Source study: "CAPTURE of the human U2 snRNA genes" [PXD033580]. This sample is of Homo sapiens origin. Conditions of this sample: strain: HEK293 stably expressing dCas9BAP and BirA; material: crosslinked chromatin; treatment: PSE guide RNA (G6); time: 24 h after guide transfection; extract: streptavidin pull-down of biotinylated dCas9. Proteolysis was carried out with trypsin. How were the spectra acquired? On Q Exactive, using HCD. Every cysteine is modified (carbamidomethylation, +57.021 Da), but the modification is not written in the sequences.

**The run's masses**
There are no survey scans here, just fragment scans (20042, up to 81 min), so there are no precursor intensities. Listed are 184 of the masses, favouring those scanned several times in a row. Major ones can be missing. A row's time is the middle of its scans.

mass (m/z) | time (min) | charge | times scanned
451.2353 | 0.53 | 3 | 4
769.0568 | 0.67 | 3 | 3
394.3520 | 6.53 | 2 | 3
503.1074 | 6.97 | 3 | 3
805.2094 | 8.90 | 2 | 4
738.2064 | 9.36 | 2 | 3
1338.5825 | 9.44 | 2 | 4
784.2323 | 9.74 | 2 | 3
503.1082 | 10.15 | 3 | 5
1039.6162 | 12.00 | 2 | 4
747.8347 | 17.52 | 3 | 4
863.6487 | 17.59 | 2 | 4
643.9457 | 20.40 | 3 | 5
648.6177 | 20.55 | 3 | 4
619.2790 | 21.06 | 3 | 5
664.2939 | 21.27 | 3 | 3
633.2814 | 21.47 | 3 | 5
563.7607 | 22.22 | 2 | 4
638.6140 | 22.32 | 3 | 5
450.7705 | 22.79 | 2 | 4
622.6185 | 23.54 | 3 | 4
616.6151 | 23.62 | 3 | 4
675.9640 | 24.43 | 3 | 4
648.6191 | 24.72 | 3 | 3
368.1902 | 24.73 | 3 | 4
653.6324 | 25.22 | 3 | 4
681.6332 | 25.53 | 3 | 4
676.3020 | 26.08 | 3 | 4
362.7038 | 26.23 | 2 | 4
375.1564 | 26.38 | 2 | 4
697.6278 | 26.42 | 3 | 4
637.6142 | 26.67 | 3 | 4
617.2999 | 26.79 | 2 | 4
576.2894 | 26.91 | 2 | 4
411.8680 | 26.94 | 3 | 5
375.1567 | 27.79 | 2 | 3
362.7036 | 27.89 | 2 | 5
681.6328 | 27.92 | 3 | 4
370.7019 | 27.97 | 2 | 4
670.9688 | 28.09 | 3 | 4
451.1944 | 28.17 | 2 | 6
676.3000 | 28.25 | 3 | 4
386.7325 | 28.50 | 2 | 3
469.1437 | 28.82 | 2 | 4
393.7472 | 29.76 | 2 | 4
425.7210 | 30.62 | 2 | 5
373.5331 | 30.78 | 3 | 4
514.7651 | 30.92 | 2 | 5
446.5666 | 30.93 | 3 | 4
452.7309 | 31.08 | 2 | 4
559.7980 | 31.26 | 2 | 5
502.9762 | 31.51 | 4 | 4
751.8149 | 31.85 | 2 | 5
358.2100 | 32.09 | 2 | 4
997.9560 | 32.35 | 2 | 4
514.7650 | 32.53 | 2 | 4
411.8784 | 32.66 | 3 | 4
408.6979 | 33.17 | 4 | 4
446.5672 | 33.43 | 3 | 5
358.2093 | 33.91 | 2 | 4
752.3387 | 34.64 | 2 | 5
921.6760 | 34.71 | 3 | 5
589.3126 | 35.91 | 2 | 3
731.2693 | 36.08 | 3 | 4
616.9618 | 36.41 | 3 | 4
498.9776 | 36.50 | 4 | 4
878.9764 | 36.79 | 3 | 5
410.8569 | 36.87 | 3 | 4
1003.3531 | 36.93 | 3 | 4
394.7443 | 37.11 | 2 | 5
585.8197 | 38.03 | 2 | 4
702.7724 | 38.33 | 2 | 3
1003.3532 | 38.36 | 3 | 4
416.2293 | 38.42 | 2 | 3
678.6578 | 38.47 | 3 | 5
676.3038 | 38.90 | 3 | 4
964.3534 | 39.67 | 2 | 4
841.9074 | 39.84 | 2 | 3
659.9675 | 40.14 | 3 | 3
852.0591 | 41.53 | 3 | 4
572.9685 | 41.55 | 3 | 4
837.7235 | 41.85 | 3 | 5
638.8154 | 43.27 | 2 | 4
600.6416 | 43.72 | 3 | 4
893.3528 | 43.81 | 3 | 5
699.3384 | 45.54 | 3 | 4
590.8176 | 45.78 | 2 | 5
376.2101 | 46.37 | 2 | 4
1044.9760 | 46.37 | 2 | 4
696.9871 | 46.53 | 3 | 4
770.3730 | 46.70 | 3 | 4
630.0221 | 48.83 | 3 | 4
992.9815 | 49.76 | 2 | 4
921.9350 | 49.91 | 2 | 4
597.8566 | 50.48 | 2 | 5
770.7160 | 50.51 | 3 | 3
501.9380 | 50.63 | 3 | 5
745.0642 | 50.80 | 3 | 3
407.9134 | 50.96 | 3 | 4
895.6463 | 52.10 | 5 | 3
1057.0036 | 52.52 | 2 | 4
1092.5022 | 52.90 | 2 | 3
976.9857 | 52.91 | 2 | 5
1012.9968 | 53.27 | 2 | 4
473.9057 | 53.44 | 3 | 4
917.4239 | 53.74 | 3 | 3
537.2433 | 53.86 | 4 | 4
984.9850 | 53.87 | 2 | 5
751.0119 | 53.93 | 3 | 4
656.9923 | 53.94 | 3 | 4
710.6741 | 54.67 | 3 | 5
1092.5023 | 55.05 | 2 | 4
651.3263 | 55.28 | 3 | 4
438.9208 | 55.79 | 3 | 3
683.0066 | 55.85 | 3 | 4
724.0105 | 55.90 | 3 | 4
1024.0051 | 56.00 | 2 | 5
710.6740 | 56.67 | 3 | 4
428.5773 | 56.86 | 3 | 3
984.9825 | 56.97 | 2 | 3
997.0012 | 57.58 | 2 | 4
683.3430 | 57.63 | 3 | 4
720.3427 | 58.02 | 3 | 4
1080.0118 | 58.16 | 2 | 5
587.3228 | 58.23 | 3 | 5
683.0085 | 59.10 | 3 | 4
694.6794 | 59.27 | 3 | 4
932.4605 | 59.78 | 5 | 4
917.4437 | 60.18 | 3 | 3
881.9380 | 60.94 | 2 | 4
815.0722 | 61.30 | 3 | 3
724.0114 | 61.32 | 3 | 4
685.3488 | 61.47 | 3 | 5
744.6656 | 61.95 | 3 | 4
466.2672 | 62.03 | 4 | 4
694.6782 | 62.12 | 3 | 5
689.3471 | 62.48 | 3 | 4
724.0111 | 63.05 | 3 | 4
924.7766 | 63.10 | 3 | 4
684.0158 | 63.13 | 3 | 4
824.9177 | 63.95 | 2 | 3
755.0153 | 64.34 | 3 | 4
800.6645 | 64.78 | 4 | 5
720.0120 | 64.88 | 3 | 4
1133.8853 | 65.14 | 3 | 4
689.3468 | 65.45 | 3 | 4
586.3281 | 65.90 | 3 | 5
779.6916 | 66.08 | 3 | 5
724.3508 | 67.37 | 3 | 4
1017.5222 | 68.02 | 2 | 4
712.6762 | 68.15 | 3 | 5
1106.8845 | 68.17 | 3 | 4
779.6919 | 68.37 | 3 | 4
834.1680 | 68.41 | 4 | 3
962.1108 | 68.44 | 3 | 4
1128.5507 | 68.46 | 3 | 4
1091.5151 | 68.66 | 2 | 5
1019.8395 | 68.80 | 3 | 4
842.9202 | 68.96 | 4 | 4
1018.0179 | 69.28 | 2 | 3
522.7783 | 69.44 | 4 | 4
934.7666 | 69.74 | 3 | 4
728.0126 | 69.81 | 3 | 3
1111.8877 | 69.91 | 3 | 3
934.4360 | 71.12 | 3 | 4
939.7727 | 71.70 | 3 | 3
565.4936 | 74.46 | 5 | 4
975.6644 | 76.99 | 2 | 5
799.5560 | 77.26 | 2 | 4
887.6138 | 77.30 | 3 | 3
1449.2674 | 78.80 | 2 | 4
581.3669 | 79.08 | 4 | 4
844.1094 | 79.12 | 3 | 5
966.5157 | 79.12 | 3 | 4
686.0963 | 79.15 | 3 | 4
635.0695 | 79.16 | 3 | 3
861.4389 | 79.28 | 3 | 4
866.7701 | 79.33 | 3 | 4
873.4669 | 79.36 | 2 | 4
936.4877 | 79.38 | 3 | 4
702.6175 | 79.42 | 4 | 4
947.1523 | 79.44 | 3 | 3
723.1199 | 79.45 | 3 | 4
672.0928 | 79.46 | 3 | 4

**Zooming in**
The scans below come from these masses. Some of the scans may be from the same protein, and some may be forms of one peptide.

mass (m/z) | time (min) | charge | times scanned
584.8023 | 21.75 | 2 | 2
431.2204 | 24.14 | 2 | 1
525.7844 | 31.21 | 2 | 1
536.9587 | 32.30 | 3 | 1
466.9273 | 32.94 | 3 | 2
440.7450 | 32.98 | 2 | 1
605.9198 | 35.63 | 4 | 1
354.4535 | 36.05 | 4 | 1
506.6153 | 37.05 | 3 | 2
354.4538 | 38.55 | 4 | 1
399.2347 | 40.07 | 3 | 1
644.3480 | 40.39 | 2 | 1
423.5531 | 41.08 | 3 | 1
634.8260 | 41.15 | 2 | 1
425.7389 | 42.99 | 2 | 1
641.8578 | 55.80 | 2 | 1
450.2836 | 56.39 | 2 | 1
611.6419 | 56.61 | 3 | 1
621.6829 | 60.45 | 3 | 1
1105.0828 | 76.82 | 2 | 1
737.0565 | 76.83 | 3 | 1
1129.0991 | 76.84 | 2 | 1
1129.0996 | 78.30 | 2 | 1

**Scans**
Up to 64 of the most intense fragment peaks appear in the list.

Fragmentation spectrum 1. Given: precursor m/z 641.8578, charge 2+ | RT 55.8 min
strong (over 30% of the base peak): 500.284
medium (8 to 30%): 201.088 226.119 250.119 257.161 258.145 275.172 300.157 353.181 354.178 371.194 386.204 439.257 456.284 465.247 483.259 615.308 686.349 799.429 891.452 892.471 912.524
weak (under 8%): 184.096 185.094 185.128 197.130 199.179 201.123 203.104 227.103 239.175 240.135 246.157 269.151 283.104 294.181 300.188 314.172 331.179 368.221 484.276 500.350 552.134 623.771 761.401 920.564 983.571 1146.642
Peptide call: GLEALLADPQQK (confidence 0.99)
Fragment ions:
y2 +QK 275.172
y4 +PQ 500.284
y5 +D 615.308
y6 +A 686.349
y7 +L 799.429
y8 +L 912.524
y9 +A 983.571
b3 +GLE 300.157
b4 +A 371.194
b5 +L 484.276
y2-H2O 257.161
y2-NH3 258.145
y3-NH3 386.204
y4-NH3 483.259
b4-H2O 353.181
a5 456.284
internal AL 185.128
internal EA 201.088
internal PQ 226.119
internal LEA 314.172
internal PQQ 354.178

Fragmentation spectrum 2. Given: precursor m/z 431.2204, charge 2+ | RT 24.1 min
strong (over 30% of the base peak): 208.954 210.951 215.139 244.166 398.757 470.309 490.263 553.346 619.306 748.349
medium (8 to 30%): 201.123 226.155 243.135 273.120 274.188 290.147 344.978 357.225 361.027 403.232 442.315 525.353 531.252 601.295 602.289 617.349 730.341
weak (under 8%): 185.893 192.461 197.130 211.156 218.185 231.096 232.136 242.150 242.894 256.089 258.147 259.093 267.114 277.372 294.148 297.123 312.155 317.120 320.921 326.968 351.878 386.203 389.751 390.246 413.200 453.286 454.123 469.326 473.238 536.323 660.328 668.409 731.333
Peptide call: IEESIDR (confidence 0.99)
Fragment ions:
y2 +DR 290.147
y3 +I 403.232
y4 +S 490.263
y5 +E 619.306
y6 +E 748.349
b2 +IE 243.135
y2-NH3 273.120
y3-NH3 386.203
y4-NH3 473.238
y5-H2O 601.295
y6-H2O 730.341
a2 215.139
internal SI 201.123
internal EE-CO 231.096
internal EE 259.093

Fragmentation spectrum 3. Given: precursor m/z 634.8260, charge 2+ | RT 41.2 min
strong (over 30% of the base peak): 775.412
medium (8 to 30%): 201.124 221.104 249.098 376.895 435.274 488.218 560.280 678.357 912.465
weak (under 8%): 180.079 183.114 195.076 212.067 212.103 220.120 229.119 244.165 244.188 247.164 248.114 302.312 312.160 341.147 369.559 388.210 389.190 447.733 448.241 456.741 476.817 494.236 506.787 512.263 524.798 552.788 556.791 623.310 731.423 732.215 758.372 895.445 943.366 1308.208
Peptide call: DLQHPNEFIR (confidence 0.99)
Fragment ions:
y3 +FIR 435.274
y5 +NE 678.357
y6 +P 775.412
y6++ 388.210
y7 +H 912.465
y7++ 456.741
b2 +DL 229.119
b4 +QH 494.236
y7-NH3 895.445
y7-H2O++ 447.733
a2 201.124
internal PN 212.103
internal PNE 341.147
internal PNEF 488.218

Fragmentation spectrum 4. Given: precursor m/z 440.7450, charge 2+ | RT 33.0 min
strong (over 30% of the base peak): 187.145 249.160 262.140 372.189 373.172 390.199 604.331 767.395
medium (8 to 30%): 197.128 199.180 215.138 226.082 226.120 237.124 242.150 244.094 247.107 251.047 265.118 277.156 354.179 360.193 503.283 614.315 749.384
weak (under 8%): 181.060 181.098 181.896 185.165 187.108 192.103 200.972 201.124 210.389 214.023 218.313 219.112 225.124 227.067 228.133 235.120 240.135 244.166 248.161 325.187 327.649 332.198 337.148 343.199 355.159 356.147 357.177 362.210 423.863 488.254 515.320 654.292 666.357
Peptide call: LYTLQDK (confidence 0.99)
Fragment ions:
y2 +DK 262.140
y3 +Q 390.199
y4 +L 503.283
y5 +T 604.331
y6 +Y 767.395
b2 +LY 277.156
y3-H2O 372.189
y3-NH3 373.172
y6-H2O 749.384
b3-H2O 360.193
a2 249.160
internal TL-CO 187.145
internal TL-H2O 197.128
internal TL 215.138
internal YT-CO 237.124
internal LQ 242.150
internal QD 244.094
internal YT-H2O 247.107
internal YT 265.118
internal TLQ-H2O 325.187
internal TLQ 343.199
internal LQD 357.177

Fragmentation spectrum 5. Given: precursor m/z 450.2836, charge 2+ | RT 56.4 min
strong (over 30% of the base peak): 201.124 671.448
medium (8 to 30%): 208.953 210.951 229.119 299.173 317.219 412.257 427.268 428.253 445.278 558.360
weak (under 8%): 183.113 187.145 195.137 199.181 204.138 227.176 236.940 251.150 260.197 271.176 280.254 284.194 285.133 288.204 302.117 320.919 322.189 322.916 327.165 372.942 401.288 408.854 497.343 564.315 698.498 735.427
Peptide call: DILLQGLK (confidence 0.99)
Fragment ions:
y2 +LK 260.197
y3 +G 317.219
y4 +Q 445.278
y5 +L 558.360
y6 +L 671.448
b2 +DI 229.119
y4-H2O 427.268
y4-NH3 428.253
a2 201.124
internal IL-CO 199.181
internal IL 227.176
internal LQG 299.173
internal LLQG 412.257

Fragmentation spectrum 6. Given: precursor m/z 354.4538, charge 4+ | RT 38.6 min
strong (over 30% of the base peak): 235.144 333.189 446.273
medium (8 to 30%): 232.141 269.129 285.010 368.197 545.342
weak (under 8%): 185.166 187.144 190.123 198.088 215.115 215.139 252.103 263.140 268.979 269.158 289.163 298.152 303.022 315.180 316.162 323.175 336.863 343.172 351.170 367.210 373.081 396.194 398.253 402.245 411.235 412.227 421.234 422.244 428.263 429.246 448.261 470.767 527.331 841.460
Peptide call: TLAPAVERMLSAR (confidence 0.90)
Fragment ions:
y3 +SAR 333.189
y4 +L 446.273
y5++ +M 289.163
y6++ +R 367.210
b2 +TL 215.139
y3-H2O 315.180
y3-NH3 316.162
y4-H2O 428.263
y4-NH3 429.246
b8-NH3++ 411.235
a2 187.144

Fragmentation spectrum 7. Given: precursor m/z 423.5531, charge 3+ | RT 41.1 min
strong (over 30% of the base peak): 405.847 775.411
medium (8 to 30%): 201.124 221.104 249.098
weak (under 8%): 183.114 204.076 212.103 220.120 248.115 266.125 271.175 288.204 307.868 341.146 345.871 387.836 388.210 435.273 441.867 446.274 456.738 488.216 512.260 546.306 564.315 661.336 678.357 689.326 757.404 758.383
Same neutral mass as scan 3, at another charge and at about the same time. Shared peaks include that scan's y3, y5, y6, y6++ and y7++.
Peptide call: DLQHPNEFIR (confidence 0.99)
Fragment ions:
y2 +IR 288.204
y3 +F 435.273
y4 +E 564.315
y5 +N 678.357
y6 +P 775.411
y6++ 388.210
y7++ +H 456.738
y2-NH3 271.175
y4-H2O 546.306
y5-NH3 661.336
y6-H2O 757.404
y6-NH3 758.383
y8-NH3++ 512.260
a2 201.124
internal PNE 341.146
internal PNEF 488.216

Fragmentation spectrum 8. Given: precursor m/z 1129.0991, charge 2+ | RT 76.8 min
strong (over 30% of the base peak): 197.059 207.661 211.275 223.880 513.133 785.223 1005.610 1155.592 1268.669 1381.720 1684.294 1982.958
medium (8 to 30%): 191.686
Peptide call: ESLTFLANLLGASVQEYFVR (confidence 0.60)
Fragment ions:
y10 1155.592
y11 +L 1268.669
y12 +L 1381.720

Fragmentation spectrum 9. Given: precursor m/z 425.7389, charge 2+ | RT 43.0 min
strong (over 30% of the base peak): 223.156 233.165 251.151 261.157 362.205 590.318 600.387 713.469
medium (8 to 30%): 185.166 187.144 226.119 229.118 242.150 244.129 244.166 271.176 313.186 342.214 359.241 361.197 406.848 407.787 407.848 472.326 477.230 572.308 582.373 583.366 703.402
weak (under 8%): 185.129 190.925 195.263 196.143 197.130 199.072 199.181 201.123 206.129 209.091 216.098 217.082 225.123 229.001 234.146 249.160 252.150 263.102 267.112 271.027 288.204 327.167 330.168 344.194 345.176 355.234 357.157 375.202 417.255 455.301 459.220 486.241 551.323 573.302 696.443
Peptide call: FLLDTNK (confidence 0.95)
Fragment ions:
y3 +TNK 362.205
y4 +D 477.230
y6 +LL 703.402
b2 +FL 261.157
b5 +LDT 590.318
y2-NH3 244.129
y3-H2O 344.194
y3-NH3 345.176
y4-H2O 459.220
b5-H2O 572.308
a2 233.165
internal LDT 330.168

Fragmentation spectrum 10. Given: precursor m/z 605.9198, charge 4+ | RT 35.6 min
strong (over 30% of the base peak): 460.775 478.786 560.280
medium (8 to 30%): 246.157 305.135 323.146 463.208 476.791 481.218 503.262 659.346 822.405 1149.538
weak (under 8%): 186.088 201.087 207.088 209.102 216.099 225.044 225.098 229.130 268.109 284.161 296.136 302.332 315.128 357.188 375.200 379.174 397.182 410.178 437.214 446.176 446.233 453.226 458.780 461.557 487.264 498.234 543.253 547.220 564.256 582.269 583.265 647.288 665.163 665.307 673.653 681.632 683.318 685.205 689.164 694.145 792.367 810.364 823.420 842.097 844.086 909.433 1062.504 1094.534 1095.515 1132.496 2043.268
Peptide call: no reliable match

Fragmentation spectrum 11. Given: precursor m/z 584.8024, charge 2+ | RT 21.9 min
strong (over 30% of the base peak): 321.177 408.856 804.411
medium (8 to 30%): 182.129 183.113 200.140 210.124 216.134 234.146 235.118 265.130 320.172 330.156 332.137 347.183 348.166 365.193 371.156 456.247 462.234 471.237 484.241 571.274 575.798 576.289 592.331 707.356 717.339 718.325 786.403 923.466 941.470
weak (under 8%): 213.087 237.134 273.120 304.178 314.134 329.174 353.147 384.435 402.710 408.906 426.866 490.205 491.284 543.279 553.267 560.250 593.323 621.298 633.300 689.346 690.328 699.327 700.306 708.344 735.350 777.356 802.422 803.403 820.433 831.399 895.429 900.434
Peptide call: QVHPDTGISSK (confidence 0.99)
Fragment ions:
y2 +SK 234.146
y3 +S 321.177
y5 +GI 491.284
y6 +T 592.331
y7 +D 707.356
y8 +P 804.411
y8++ 402.710
y9 +H 941.470
y9++ 471.237
b3 +QVH 365.193
b7 735.350
y2-H2O 216.134
y7-H2O 689.346
y7-NH3 690.328
y8-H2O 786.403
y9-H2O 923.466
y9-H2O++ 462.234
b2-H2O 210.124
b3-H2O 347.183
b3-NH3 348.166
b5-NH3 560.250
b7-H2O 717.339
b8-NH3 831.399
a2 200.140
precursor-H2O++ 575.798
precursor-NH3++ 576.289
internal PD 213.087
internal HP 235.118
internal VH 237.134
internal PDT 314.134
internal PDTG 371.156
internal PDTGI 484.241
internal PDTGIS 571.274

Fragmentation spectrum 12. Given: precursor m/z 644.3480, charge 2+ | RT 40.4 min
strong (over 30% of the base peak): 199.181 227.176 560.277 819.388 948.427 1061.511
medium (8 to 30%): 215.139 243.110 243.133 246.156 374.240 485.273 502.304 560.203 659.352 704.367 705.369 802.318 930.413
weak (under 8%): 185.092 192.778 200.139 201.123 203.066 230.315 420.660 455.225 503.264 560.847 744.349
Peptide call: ILIEDSDQNLK (confidence 0.99)
Fragment ions:
y3 +NLK 374.240
y4 +Q 502.304
y6 +SD 704.367
y7 +D 819.388
y8 +E 948.427
y9 +I 1061.511
b2 +IL 227.176
y4-NH3 485.273
y8-H2O 930.413
a2 199.181
internal DS 203.066
internal IE-CO 215.139
internal QN 243.110
internal IE 243.133

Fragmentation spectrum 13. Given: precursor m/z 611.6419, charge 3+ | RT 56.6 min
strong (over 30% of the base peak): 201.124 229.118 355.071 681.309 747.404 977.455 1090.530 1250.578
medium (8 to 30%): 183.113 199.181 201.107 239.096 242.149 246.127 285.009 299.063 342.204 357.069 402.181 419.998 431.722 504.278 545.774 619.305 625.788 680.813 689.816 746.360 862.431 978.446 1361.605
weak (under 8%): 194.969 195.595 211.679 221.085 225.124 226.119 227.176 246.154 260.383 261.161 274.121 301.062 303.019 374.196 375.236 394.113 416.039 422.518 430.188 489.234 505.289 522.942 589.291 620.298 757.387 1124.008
Peptide call: DLILQCLDDKDESIR (confidence 0.99)
Fragment ions:
y3 +SIR 375.236
y4 +E 504.278
y5 +D 619.305
y6 +K 747.404
y7 +D 862.431
y7++ 431.722
y8 +D 977.455
y8++ 489.234
y9 +L 1090.530
y9++ 545.774
y10 +C 1250.578
y10++ 625.788
y11++ +Q 689.816
y12++ +L 746.360
b2 +DL 229.118
b3 +I 342.204
y11-NH3 1361.605
y11-H2O++ 680.813
y11-NH3++ 681.309
a2 201.124
internal LI-CO 199.181
internal LI 227.176
internal LQ 242.149
internal CL-CO 246.127
internal CL 274.121
internal LQC 402.181

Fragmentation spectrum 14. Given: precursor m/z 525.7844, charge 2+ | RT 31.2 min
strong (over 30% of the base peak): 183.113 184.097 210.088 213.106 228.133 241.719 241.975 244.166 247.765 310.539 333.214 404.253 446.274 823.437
Peptide call: INAANYASVK (confidence 0.90)
Fragment ions:
y3 +SVK 333.214
y4 +A 404.253
y8 823.437
b2 +IN 228.133

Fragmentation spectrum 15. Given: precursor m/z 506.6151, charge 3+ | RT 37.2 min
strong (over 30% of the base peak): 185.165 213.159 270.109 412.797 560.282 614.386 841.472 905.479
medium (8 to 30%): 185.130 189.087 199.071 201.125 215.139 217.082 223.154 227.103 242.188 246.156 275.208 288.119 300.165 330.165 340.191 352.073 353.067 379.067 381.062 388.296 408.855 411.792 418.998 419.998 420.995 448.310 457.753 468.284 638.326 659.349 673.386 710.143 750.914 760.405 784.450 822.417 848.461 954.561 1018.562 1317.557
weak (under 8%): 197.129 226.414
Peptide call: VIASELGSM[Oxidation]PELKK (confidence 0.99)
Fragment ions:
y2 +KK 275.208
y3 +L 388.296
y5 +PE 614.386
y7 +SM[Oxidation] 848.461
y8 +G 905.479
y9 +L 1018.562
b2 +VI 213.159
y9-CH4SO 954.561
a2 185.165
internal ASE-H2O 270.109
internal ASE 288.119
internal SEL 330.165
internal PELK 468.284

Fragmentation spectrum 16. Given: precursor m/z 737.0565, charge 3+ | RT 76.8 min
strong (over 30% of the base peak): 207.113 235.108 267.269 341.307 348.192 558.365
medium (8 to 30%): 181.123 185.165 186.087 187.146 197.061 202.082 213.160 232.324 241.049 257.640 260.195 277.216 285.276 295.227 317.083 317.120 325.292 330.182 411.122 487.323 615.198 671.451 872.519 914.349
Peptide call: SFLVLGFSNENESNIANIIK (confidence 0.90)
Fragment ions:
y2 +IK 260.195
y3++ +I 187.146
y4 +N 487.323
y5 +A 558.365
y6 +I 671.451
y8 +SN 872.519
b2 +SF 235.108
b3 +L 348.192
b3-H2O 330.182
a2 207.113
internal LV-CO 185.165
internal AN 186.087
internal SN 202.082
internal LV 213.160

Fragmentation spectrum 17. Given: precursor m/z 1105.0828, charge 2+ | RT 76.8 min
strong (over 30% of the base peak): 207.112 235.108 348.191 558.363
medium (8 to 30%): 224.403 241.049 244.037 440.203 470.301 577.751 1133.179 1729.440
Same neutral mass as scan 16, in a different charge state and at about the same time. The peaks in common include that scan's b2, b3 and y5.
Peptide call: SFLVLGFSNENESNIANIIK (confidence 0.60)
Fragment ions:
y5 558.363
b2 +SF 235.108
b3 +L 348.191
y4-NH3 470.301
a2 207.112

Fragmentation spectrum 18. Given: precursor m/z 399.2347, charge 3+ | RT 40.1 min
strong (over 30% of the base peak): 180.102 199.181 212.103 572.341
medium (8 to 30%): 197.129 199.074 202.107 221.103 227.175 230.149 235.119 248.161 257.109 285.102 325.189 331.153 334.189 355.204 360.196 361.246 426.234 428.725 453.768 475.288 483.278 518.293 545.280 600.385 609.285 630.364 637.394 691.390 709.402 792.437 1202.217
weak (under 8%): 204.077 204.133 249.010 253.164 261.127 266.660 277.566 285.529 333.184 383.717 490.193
Peptide call: LLLM[Oxidation]HPNLTK (confidence 0.99)
Fragment ions:
y2 +TK 248.161
y3 +L 361.246
y4 +N 475.288
y5 +P 572.341
y6 +H 709.402
y6++ 355.204
y7++ +M[Oxidation] 428.725
b2 +LL 227.175
y2-H2O 230.149
y6-H2O 691.390
y7-CH4SO 792.437
a2 199.181
internal PN 212.103
internal HP 235.119
internal M[Oxidation]H-CO 257.109
internal LM[Oxidation] 261.127
internal M[Oxidation]H 285.102
internal PNL 325.189
internal PNLT 426.234

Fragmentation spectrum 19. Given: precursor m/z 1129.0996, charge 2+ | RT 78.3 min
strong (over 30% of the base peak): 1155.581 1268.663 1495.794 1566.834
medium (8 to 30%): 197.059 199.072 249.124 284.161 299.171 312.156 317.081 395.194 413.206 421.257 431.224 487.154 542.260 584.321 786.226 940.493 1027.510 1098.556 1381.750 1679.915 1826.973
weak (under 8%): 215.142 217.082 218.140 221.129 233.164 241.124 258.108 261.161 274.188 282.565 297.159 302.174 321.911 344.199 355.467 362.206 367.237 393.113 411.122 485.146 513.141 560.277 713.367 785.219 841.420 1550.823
Peptide call: ESLTFLANLLGASVQEYFVR (confidence 0.99)
Fragment ions:
y2 +VR 274.188
y3 +F 421.257
y4 +Y 584.321
y5 +E 713.367
y6 +Q 841.420
y7 +V 940.493
y8 +S 1027.510
y9 +A 1098.556
y10 +G 1155.581
y11 +L 1268.663
y12 +L 1381.750
y13 +N 1495.794
y14 +A 1566.834
y15 +L 1679.915
y16 +F 1826.973
b2 +ES 217.082
b2-H2O 199.072
b3-H2O 312.156
b4-H2O 413.206
b5-H2O 560.277
a3 302.174
internal TF-CO 221.129
internal FL-CO 233.164
internal TF 249.124
internal QE 258.108
internal FL 261.161
internal LAN 299.171
internal LTF-H2O 344.199
internal LTF 362.206

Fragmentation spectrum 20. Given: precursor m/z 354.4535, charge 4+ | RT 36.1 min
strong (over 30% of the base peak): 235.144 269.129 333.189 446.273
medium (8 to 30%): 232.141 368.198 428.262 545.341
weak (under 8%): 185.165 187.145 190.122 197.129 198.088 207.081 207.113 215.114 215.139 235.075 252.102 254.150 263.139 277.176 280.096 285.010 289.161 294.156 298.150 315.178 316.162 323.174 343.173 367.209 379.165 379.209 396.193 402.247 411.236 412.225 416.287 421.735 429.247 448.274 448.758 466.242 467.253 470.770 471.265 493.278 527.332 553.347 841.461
The same precursor as scan 6, but 3 min earlier. Shared peaks include that scan's b2, y3, y4, y5++ and y6++.
Peptide call: TLAPAVERMLSAR (confidence 0.90)
Fragment ions:
y3 +SAR 333.189
y4 +L 446.273
y5++ +M 289.161
y6++ +R 367.209
b2 +TL 215.139
y3-H2O 315.178
y3-NH3 316.162
y4-H2O 428.262
y4-NH3 429.247
b2-H2O 197.129
a2 187.145

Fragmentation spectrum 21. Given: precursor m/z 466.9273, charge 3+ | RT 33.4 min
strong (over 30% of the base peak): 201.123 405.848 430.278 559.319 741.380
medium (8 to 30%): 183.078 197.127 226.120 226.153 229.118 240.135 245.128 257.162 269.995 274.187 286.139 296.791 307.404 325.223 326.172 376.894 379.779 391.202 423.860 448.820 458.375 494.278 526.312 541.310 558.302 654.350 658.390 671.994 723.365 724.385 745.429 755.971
Peptide call: KPVEAESVEGVVR (confidence 0.99)
Fragment ions:
y2 +VR 274.187
y4 +GV 430.278
y5 +E 559.319
y6 +V 658.390
y7 +S 745.429
b2 +KP 226.153
b3 +V 325.223
b6 +EAE 654.350
b7 +S 741.380
y2-NH3 257.162
y5-H2O 541.310
b7-H2O 723.365
internal PV 197.127
internal VE-CO 201.123
internal VE 229.118
internal VEG 286.139
internal PVE 326.172

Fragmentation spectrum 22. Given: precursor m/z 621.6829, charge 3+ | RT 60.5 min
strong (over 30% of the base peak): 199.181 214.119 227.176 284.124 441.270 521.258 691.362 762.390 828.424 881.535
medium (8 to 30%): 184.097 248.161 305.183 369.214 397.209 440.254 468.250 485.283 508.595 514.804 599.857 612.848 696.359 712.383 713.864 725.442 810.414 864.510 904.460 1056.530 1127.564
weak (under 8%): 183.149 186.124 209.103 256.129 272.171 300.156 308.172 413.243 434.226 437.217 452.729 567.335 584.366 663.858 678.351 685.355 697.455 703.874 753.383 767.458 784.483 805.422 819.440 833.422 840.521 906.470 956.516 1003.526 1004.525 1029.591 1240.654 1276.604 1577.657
Peptide call: LLLPGELAK[Succinyl]HAVSEGTK (confidence 0.90)
Fragment ions:
y2 +TK 248.161
y3 +G 305.183
y4 +E 434.226
y5 +S 521.258
y7 +AV 691.362
y8 +H 828.424
y9 +K[Succinyl] 1056.530
y10 +A 1127.564
y11 +L 1240.654
y12++ +E 685.355
y13++ +G 713.864
y14++ +P 762.390
y14+++ 508.595
b2 +LL 227.176
y4-NH3++ 209.103
y8-H2O 810.414
y14-H2O++ 753.383
a2 199.181
internal PGE 284.124
internal AK[Succinyl] 300.156
internal HAV 308.172
internal LPGE 397.209
internal LAK[Succinyl] 413.243
internal AK[Succinyl]H 437.217
internal PGELA 468.250
internal PGELAK[Succinyl] 696.359

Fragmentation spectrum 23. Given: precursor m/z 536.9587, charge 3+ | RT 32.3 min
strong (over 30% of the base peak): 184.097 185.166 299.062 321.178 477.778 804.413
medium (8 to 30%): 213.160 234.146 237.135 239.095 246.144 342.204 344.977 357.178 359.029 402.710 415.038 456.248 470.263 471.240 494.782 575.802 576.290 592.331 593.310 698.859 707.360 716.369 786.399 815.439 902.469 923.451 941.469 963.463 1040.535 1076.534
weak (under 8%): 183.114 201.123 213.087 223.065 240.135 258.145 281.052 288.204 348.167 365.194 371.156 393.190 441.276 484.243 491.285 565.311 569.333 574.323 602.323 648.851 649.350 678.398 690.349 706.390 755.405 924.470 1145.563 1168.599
Compared with scan 11, the neutral mass is about 440.26 Da heavier. The peaks in common include scan 11's y3, y5, y6, y7, y8, y8++, y9 and y9++.
Peptide call: VLK[Succinyl]QVHPDTGISSK (confidence 0.90)
Fragment ions:
y2 +SK 234.146
y3 +S 321.178
y5 +GI 491.285
y5++ 246.144
y6 +T 592.331
y7 +D 707.360
y8 +P 804.413
y8++ 402.710
y9 +H 941.469
y9++ 471.240
y10 +V 1040.535
y11 +Q 1168.599
y12++ +K[Succinyl] 698.859
y13++ +L 755.405
b2 +VL 213.160
b3 +K[Succinyl] 441.276
b4 +Q 569.333
y6-H2O 574.323
y8-H2O 786.399
y9-H2O 923.451
y11-H2O++ 575.802
y11-NH3++ 576.290
y12-NH3++ 690.349
a2 185.166
internal IS-H2O 183.114
internal IS 201.123
internal PD 213.087
internal VH 237.135
internal GIS-H2O 240.135
internal GIS 258.145
internal LK[Succinyl] 342.204
internal K[Succinyl]Q 357.178
internal QVH 365.194
internal PDTG 371.156
internal K[Succinyl]QV 456.248
internal LK[Succinyl]Q 470.263
internal PDTGI 484.243
internal K[Succinyl]QVH 593.310

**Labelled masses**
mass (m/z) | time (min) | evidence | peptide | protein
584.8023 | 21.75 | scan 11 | QVHPDTGISSK | H2BC4 (or a close relative)
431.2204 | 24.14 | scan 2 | IEESIDR | MCM6
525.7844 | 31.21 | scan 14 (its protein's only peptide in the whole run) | INAANYASVK | ABHD14B (rests on one peptide)
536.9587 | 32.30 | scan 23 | VLK[Succinyl]QVHPDTGISSK | H2BC4 (or a close relative)
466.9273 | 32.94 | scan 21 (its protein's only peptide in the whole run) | KPVEAESVEGVVR | INTS4 (rests on one peptide)
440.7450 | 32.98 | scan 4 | LYTLQDK | FASN
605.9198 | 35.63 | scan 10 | unknown | -
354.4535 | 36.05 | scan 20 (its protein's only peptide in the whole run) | TLAPAVERMLSAR | ASB3 (rests on one peptide)
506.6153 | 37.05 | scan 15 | VIASELGSM[Oxidation]PELKK | LARS1
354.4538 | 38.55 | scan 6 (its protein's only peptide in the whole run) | TLAPAVERMLSAR | ASB3 (rests on one peptide)
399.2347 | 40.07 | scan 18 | LLLM[Oxidation]HPNLTK | TMEM214
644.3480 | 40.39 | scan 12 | ILIEDSDQNLK | AP3D1
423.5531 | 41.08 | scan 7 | DLQHPNEFIR | COPB1
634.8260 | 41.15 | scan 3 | DLQHPNEFIR | COPB1
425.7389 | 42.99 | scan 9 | FLLDTNK | MCM6
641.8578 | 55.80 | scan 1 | GLEALLADPQQK | NOL11
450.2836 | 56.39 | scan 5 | DILLQGLK | VRK1
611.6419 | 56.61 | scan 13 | DLILQCLDDKDESIR | AP3D1
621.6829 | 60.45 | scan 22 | LLLPGELAK[Succinyl]HAVSEGTK | H2BC4 (or a close relative)
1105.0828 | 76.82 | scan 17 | SFLVLGFSNENESNIANIIK (uncertain) | TOPBP1, if the peptide is right
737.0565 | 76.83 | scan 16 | SFLVLGFSNENESNIANIIK | TOPBP1
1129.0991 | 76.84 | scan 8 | ESLTFLANLLGASVQEYFVR (uncertain) | TOPBP1, if the peptide is right
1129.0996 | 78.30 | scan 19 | ESLTFLANLLGASVQEYFVR | TOPBP1

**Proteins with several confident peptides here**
- Scans 2 and 9: 2 peptides of DNA replication licensing factor MCM6 (MCM6, Q14566). These scans cover residues 191-197 and 559-565 of its 821 residues.
- Scans 11, 22 and 23: 3 peptides of Histone H2B type 1-C/E/F/G/I (H2BC4, P62807). These scans cover residues 45-58 and 101-117 of its 126 residues. Each could also come from a close relative.
- Scans 12 and 13: 2 peptides of AP-3 complex subunit delta-1 (AP3D1, O14617). These scans cover residues 310-320 and 343-357 of its 1153 residues.
- Scans 16 and 19: 2 peptides of DNA topoisomerase 2-binding protein 1 (TOPBP1, Q92547). These scans cover residues 557-576 and 662-681 of its 1522 residues. Scans 8 and 17 may belong here too.